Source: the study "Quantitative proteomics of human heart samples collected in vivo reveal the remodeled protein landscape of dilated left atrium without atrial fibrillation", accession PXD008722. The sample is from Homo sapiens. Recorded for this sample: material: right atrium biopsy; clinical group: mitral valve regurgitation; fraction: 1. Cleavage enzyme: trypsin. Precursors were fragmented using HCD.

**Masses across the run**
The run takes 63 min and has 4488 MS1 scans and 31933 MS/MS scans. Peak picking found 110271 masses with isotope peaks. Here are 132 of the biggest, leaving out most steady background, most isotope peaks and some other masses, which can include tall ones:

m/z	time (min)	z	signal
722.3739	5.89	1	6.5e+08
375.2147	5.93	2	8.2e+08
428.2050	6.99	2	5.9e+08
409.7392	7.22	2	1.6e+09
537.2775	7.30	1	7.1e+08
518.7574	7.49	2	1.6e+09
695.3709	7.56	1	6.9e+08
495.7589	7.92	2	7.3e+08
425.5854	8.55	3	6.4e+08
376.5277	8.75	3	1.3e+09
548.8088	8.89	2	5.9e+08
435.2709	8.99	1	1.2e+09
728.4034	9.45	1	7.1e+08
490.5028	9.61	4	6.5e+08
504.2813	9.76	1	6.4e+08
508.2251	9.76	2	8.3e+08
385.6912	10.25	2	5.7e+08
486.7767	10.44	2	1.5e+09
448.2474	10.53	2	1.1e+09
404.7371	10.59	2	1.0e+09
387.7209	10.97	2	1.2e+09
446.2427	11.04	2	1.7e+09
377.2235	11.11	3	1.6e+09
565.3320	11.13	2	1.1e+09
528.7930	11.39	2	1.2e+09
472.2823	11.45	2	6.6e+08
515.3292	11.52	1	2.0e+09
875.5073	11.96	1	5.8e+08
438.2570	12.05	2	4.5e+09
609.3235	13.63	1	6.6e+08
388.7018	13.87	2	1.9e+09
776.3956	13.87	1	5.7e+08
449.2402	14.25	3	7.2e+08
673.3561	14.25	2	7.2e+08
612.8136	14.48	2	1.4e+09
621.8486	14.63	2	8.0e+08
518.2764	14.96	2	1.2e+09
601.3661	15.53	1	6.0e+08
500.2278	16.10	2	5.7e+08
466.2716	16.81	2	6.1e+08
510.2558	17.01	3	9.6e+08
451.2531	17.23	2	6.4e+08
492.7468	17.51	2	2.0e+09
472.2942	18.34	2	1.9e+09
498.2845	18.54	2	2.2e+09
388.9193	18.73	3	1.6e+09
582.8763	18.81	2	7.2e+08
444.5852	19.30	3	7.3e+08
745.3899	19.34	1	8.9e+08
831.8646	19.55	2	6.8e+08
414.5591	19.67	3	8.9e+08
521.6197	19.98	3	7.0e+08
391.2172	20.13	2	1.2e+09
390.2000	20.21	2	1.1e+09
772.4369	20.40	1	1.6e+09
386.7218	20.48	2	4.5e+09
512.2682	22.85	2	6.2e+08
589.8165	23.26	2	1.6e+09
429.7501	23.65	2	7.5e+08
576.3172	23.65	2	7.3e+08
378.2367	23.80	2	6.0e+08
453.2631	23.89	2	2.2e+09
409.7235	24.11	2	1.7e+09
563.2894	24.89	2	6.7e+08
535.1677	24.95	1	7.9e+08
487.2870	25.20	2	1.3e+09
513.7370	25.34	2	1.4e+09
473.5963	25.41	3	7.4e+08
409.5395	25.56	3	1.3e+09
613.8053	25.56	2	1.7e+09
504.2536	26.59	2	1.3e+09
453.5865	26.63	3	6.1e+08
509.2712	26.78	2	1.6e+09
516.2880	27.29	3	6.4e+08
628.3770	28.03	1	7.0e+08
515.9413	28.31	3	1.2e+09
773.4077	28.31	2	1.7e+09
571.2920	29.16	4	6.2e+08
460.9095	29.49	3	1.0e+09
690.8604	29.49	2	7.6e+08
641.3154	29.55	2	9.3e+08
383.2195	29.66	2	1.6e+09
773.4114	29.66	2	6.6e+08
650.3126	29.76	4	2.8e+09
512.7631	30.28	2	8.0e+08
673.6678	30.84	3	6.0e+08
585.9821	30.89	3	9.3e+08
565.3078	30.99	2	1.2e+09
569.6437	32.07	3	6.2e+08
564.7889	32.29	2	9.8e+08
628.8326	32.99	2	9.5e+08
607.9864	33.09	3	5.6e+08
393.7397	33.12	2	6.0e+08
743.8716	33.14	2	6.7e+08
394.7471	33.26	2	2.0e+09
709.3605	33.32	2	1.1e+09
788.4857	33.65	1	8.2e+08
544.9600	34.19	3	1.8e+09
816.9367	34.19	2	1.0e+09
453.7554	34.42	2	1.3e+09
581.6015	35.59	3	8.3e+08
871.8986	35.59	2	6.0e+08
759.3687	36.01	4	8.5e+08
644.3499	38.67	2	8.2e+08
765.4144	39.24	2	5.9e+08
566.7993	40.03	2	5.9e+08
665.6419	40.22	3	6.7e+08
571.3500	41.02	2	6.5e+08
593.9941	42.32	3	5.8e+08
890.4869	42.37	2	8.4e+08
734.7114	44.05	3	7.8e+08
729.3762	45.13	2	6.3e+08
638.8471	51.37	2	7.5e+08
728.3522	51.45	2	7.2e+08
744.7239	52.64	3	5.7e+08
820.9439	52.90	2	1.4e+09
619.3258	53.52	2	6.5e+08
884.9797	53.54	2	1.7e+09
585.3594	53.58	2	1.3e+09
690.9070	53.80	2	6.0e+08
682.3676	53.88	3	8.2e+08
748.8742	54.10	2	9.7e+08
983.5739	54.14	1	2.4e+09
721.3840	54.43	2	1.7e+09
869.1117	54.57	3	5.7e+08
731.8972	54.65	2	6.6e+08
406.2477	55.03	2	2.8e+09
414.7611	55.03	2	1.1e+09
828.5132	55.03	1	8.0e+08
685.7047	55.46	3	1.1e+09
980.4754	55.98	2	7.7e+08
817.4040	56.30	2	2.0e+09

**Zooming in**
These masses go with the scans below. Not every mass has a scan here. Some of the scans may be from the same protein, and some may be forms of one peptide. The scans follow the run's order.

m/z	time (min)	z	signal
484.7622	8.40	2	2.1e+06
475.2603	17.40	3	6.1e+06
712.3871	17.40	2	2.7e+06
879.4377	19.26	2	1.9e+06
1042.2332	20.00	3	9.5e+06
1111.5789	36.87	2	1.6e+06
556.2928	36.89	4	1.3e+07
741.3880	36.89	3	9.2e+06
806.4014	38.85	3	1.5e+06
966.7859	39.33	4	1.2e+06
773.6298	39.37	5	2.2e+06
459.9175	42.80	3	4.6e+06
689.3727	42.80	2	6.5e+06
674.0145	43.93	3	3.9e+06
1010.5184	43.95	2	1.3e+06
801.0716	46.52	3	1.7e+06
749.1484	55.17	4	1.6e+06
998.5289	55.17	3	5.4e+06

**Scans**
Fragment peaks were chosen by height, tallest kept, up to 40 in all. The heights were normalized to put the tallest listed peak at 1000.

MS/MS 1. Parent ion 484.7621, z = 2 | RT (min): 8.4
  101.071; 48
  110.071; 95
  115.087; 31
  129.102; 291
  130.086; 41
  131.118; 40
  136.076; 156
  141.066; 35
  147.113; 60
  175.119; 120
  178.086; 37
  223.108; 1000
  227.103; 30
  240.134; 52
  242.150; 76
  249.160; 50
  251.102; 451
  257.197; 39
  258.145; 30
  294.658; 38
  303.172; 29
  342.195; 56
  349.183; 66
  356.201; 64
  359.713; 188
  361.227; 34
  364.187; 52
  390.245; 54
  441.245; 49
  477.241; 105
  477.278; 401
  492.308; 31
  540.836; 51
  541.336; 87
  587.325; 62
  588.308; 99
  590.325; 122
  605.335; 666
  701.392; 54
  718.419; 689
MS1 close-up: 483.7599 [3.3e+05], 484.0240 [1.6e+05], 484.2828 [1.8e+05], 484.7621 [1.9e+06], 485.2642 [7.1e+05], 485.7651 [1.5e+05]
Peptide matches:
1. SYLQSSRK	confident
Peak annotations: 101.071 is immonium Q; 129.102 is y1-H2O; 130.086 is y1-NH3; 136.076 is immonium Y; 147.113 is y1; 223.108 is a2; 242.150 is internal LQ; 251.102 is b2; 294.658 is y5-NH3^2+; 303.172 is y5^2+; 359.713 is y6^2+; 364.187 is b3; 390.245 is y3; 441.245 is y7^2+; 477.278 is y4; 587.325 is y5-H2O; 588.308 is y5-NH3; 605.335 is y5; 701.392 is y6-NH3; 718.419 is y6

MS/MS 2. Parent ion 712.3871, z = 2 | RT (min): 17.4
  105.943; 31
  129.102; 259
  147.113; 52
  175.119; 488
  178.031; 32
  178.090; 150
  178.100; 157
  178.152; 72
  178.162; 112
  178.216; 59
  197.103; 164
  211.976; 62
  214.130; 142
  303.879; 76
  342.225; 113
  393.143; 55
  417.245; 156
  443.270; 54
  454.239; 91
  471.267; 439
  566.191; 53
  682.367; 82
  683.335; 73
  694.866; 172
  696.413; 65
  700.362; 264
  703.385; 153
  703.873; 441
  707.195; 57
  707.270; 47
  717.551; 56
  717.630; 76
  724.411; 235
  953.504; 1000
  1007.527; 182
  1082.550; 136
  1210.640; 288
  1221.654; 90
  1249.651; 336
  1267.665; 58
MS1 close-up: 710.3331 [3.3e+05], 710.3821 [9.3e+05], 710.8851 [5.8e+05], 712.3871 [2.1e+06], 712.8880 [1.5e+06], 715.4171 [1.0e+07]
Peptide matches:
1. GRKEPGVPGELER	confident
Peak annotations: 175.119 is y1; 197.103 is b2-NH3; 214.130 is b2; 342.225 is b3; 417.245 is y3; 443.270 is a4; 454.239 is b4-NH3; 471.267 is b4; 683.335 is y6-NH3; 696.413 is a7; 700.362 is y6; 703.385 is p-H2O^2+; 703.873 is p-NH3^2+; 724.411 is b7; 953.504 is y9; 1007.527 is b10; 1082.550 is y10; 1210.640 is y11; 1221.654 is a12; 1249.651 is b12

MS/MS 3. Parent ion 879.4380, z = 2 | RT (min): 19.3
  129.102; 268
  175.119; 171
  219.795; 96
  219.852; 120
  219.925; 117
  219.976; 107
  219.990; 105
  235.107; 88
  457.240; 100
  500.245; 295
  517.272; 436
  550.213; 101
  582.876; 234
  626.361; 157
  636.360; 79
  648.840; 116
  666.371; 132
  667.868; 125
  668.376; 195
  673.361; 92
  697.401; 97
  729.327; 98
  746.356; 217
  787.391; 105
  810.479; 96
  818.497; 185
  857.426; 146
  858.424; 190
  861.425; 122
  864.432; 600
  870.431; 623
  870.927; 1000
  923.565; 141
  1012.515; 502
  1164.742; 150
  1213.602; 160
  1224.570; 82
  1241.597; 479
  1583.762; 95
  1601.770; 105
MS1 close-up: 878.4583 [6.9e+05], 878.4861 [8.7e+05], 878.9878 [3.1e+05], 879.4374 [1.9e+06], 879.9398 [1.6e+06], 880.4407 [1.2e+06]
Peptide matches:
1. SPSW(kyn)QRPNQGVPSTGR	tentative
Peak annotations: 175.119 is y1; 500.245 is y5-NH3; 517.272 is y5; 648.840 is y12^2+; 673.361 is y7; 729.327 is b6-NH3; 746.356 is b6; 787.391 is y14^2+; 870.431 is p-H2O^2+; 870.927 is p-NH3^2+; 1012.515 is y10; 1213.602 is a11; 1224.570 is b11-NH3; 1241.597 is b11; 1583.762 is b15

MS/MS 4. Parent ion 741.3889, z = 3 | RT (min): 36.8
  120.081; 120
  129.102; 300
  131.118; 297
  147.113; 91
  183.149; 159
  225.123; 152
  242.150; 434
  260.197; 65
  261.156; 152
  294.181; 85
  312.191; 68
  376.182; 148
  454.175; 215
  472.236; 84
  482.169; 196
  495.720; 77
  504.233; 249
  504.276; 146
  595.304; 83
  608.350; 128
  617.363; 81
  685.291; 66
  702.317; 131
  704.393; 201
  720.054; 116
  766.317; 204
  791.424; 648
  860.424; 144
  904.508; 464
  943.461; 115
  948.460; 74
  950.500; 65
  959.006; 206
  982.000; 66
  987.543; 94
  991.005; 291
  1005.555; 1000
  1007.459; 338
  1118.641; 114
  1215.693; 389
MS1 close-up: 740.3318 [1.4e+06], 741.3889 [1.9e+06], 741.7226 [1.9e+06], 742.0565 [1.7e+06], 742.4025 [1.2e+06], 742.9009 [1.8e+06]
Peptide matches:
1. LQGGKDFNM(ox)PLTISSLKDGGK	confident
Peak annotations: 120.081 is immonium F; 129.102 is y1-H2O; 147.113 is y1; 225.123 is b2-NH3; 242.150 is b2; 261.156 is y3; 294.181 is internal PLT-H2O; 312.191 is internal PLT; 376.182 is y4; 495.720 is b9-NH3^2+; 504.233 is b9^2+; 504.276 is y5; 608.350 is y12^2+; 617.363 is y6; 704.393 is y7; 720.054 is p-CH4SO^3+; 791.424 is y8; 860.424 is b8; 904.508 is y9; 943.461 is b9-CH4SO; 959.006 is y19-CH4SO^2+; 982.000 is y19-H2O^2+; 987.543 is y10-H2O; 991.005 is y19^2+; 1005.555 is y10; 1007.459 is b9; 1118.641 is y11; 1215.693 is y12

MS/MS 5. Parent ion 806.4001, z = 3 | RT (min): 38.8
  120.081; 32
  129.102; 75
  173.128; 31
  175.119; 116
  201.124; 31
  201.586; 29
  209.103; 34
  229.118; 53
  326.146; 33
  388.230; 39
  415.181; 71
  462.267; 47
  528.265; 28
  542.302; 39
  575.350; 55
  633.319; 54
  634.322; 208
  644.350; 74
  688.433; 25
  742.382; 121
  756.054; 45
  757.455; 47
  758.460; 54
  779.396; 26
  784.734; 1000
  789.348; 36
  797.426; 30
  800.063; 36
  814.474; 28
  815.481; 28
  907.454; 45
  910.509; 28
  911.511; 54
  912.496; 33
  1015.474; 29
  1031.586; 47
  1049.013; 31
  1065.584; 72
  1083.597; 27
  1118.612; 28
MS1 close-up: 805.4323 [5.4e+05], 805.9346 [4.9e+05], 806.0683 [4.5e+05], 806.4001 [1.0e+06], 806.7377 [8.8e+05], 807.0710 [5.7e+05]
Peptide matches:
1. VRAM(ox)EAEAAGLREQLEEEAAAR isolated at M+1	tentative
Peak annotations: 120.081 is b2-NH3^2+; 175.119 is y1; 229.118 is b4-NH3^2+; 388.230 is y4; 784.734 is p-CH4SO^3+; 800.063 is p-H2O^3+; 907.454 is y17^2+

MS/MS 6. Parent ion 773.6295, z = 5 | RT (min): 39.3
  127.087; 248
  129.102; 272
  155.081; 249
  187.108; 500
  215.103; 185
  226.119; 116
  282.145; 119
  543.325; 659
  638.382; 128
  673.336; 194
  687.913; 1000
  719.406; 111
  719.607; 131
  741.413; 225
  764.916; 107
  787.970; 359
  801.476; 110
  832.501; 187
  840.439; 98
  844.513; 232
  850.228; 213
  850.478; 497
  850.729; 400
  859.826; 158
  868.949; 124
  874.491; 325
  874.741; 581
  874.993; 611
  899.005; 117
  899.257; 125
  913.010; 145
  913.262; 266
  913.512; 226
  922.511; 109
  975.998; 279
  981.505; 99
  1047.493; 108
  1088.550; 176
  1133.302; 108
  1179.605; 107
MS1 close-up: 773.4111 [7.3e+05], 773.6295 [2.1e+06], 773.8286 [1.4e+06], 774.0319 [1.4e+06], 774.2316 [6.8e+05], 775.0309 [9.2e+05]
Peptide matches:
1. DVGPPPPVSKPSEPRPSPEPQISIPVKKEHIPGTLR isolated at M+1	tentative
Peak annotations: 187.108 is a2; 215.103 is b2; 282.145 is internal PSP; 543.325 is y5; 638.382 is y17^3+; 687.913 is y12^2+; 787.970 is y14^2+; 844.513 is y15^2+; 922.511 is y8; 975.998 is b19^2+; 1088.550 is b21^2+; 1133.302 is y31^3+; 1179.605 is b23-H2O^2+

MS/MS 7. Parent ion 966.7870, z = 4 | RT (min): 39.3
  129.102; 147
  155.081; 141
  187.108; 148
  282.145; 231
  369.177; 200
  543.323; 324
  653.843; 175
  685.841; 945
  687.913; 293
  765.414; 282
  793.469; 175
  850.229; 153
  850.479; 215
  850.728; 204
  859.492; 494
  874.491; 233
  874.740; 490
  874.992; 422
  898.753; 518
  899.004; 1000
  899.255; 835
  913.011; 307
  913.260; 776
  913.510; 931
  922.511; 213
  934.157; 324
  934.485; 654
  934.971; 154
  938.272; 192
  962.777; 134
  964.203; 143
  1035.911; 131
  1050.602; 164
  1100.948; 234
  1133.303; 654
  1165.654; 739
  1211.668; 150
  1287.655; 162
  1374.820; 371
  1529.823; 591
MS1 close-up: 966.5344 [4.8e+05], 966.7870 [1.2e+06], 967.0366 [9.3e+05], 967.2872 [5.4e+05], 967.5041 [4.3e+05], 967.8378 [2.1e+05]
Peptide matches:
1. DVGPPPPVSKPSEPRPSPEPQISIPVKKEHIPGTLR isolated at M+1	fairly confident
Peak annotations: 187.108 is a2; 282.145 is internal PSP; 369.177 is b4; 543.323 is y5; 687.913 is y12^2+; 793.469 is y7; 859.492 is y23^3+; 898.753 is y33^4+; 899.004 is y33^4+ M+1; 899.255 is y33^4+ M+2; 913.011 is y34^4+; 913.260 is y34^4+ M+1; 913.510 is y34^4+ M+2; 922.511 is y8; 1050.602 is y9; 1100.948 is y30^3+; 1133.303 is y31^3+; 1165.654 is y32^3+; 1287.655 is b13; 1374.820 is y12

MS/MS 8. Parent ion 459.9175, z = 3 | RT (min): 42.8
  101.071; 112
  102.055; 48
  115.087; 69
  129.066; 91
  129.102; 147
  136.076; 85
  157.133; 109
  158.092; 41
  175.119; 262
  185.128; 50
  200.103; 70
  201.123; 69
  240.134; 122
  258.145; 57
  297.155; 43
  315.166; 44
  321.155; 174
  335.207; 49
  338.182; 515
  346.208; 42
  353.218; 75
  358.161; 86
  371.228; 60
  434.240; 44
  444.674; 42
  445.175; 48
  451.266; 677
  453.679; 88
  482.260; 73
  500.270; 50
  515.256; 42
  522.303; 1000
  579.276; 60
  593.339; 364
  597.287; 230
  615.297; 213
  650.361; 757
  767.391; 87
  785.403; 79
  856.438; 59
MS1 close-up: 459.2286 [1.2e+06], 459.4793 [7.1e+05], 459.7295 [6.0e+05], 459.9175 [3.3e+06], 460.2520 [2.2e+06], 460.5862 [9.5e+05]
Peptide matches:
1. EKLEDLGAALYR	confident
Peak annotations: 101.071 is internal GA-CO; 102.055 is a1; 129.066 is internal GA; 136.076 is immonium Y; 157.133 is internal AL-CO; 158.092 is y1-NH3; 175.119 is y1; 185.128 is internal AL; 200.103 is internal GAA; 240.134 is b2-H2O; 258.145 is b2; 321.155 is y2-NH3; 338.182 is y2; 353.218 is b3-H2O; 358.161 is internal LED; 371.228 is b3; 434.240 is y3-NH3; 451.266 is y3; 482.260 is b4-H2O; 500.270 is b4; 522.303 is y4; 593.339 is y5; 597.287 is b5-H2O; 615.297 is b5; 650.361 is y6; 767.391 is b7-H2O; 785.403 is b7; 856.438 is b8

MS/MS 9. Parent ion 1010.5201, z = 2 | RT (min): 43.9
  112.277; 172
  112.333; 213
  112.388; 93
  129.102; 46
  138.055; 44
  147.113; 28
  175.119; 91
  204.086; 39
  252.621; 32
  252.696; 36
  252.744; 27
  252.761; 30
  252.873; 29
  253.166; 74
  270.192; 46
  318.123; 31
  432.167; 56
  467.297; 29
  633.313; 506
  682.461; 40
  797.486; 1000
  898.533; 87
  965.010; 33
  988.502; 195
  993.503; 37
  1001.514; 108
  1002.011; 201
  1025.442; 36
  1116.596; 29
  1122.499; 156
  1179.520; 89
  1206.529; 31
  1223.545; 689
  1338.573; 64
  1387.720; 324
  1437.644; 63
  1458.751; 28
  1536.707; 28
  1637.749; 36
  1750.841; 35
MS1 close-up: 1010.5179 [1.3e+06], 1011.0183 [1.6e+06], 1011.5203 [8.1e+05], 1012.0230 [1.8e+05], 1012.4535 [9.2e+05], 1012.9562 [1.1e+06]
Peptide matches:
1. LRLTVVDTPGYGDAINC(cam)R	confident
Peak annotations: 175.119 is y1; 253.166 is b2-NH3; 270.192 is b2; 318.123 is y2-NH3; 432.167 is y3-NH3; 467.297 is b4-NH3; 633.313 is y5; 682.461 is b6; 797.486 is b7; 898.533 is b8; 1001.514 is p-H2O^2+; 1002.011 is p-NH3^2+; 1025.442 is y9; 1122.499 is y10; 1206.529 is y11-NH3; 1223.545 is y11; 1338.573 is y12; 1387.720 is b13; 1437.644 is y13; 1458.751 is b14; 1536.707 is y14; 1637.749 is y15; 1750.841 is y16

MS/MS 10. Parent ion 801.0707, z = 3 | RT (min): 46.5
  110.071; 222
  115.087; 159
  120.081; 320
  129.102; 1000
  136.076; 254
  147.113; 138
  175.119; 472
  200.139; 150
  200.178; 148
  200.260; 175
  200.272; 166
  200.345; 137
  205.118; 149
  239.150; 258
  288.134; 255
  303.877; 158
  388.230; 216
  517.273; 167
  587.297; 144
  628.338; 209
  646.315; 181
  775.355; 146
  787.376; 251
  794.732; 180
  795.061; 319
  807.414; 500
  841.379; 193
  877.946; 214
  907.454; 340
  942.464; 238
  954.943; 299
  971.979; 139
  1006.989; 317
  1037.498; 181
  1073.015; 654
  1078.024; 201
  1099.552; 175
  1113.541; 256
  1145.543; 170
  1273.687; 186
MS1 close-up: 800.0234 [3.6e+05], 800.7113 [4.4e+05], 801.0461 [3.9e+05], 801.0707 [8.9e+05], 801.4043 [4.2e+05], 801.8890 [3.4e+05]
Peptide matches:
1. VRAMEAEAAGLREQLEEEAAAR isolated at M+1	confident
Peak annotations: 120.081 is b2-NH3^2+; 175.119 is y1; 239.150 is b2-NH3; 388.230 is y4; 517.273 is y5; 587.297 is b5; 628.338 is b12^2+; 646.315 is y6; 775.355 is y7; 787.376 is b7; 794.732 is p-H2O^3+; 795.061 is p-NH3^3+; 807.414 is y15^2+; 841.379 is b8-NH3; 877.946 is b16^2+; 907.454 is y17^2+; 942.464 is b17^2+; 971.979 is y18^2+; 1006.989 is b18^2+; 1037.498 is y19^2+; 1073.015 is y20^2+; 1078.024 is b20^2+; 1099.552 is b11; 1113.541 is b21^2+; 1145.543 is y10

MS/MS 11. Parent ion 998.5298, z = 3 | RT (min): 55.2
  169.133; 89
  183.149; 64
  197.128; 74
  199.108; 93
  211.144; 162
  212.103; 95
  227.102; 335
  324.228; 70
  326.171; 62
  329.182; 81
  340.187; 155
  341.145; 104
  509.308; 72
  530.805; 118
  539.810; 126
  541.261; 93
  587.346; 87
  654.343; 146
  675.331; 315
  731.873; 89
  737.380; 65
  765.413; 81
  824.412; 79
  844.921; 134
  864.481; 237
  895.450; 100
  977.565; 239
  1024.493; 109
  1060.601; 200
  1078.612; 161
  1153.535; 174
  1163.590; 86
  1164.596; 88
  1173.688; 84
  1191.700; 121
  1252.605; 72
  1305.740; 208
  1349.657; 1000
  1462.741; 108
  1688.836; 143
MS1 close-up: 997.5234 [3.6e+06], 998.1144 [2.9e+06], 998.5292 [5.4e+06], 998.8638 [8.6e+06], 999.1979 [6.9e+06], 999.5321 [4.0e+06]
Peptide matches:
1. LPIPESQVITINPELPVEEAAEDYAKK	fairly confident
2. PLIPESQVITINPELPVEEAAEDYAKK	doubtful
The order of two neighbouring residues is in doubt.
Peak annotations (top candidate): 169.133 is internal PV-CO; 183.149 is a2; 197.128 is internal PV; 199.108 is internal PE-CO; 211.144 is b2; 212.103 is internal NP; 227.102 is internal PE; 324.228 is b3; 326.171 is internal PVE; 329.182 is internal TIN; 340.187 is internal IPE; 341.145 is internal NPE; 509.308 is y4; 541.261 is internal PESQV; 654.343 is internal PESQVI; 675.331 is y12^2+; 731.873 is y13^2+; 765.413 is b7; 824.412 is y7; 844.921 is y15^2+; 864.481 is b8; 895.450 is y8; 977.565 is b9; 1024.493 is y9; 1060.601 is b10-H2O; 1078.612 is b10; 1153.535 is y10; 1173.688 is b11-H2O; 1191.700 is b11; 1252.605 is y11; 1305.740 is b12; 1349.657 is y12; 1462.741 is y13; 1688.836 is y15

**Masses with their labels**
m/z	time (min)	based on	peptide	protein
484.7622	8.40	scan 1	SYLQSSRK	PDLIM5
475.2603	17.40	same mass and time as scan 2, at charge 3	GRKEPGVPGELER	MYH14
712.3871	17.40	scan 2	GRKEPGVPGELER	MYH14
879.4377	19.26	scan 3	SPSW(kyn)QRPNQGVPSTGR (only a guess)	PDLIM5 (or a close relative), if the peptide is right
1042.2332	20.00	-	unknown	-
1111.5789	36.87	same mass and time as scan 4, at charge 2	LQGGKDFNM(ox)PLTISSLKDGGK	PDLIM5 (or a close relative)
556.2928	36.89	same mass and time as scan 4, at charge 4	LQGGKDFNM(ox)PLTISSLKDGGK	PDLIM5 (or a close relative)
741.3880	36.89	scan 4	LQGGKDFNM(ox)PLTISSLKDGGK	PDLIM5 (or a close relative)
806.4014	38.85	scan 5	VRAM(ox)EAEAAGLREQLEEEAAAR isolated at M+1 (uncertain)	MYH14, if the peptide is right
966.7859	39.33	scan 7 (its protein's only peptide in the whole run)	DVGPPPPVSKPSEPRPSPEPQISIPVKKEHIPGTLR isolated at M+1	PDHX (rests on one peptide)
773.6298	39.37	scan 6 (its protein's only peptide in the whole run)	DVGPPPPVSKPSEPRPSPEPQISIPVKKEHIPGTLR isolated at M+1 (uncertain)	PDHX, if the peptide is right (rests on one peptide)
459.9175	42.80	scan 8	EKLEDLGAALYR	ADPRHL1
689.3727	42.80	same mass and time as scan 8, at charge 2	EKLEDLGAALYR	ADPRHL1
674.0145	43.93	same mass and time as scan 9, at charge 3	LRLTVVDTPGYGDAINC(cam)R	SEPTIN2
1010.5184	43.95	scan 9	LRLTVVDTPGYGDAINC(cam)R	SEPTIN2
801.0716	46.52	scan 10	VRAMEAEAAGLREQLEEEAAAR isolated at M+1	MYH14
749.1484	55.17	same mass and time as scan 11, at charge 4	LPIPESQVITINPELPVEEAAEDYAKK	PGLS
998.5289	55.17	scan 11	LPIPESQVITINPELPVEEAAEDYAKK	PGLS

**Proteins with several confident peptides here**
- Scans 1 and 4: 2 peptides of Isoform 6 of PDZ and LIM domain protein 5 (PDLIM5, Q96HC4-6). These scans cover residues 18-38 and 318-325 of its 625 residues. 1 of the peptides could also come from a close relative. Scan 3 may belong here too.
- Scans 2 and 10: 2 peptides of Myosin-14 (MYH14, Q7Z406). These scans cover residues 224-236 and 1355-1376 of its 1995 residues. Scan 5 may belong here too.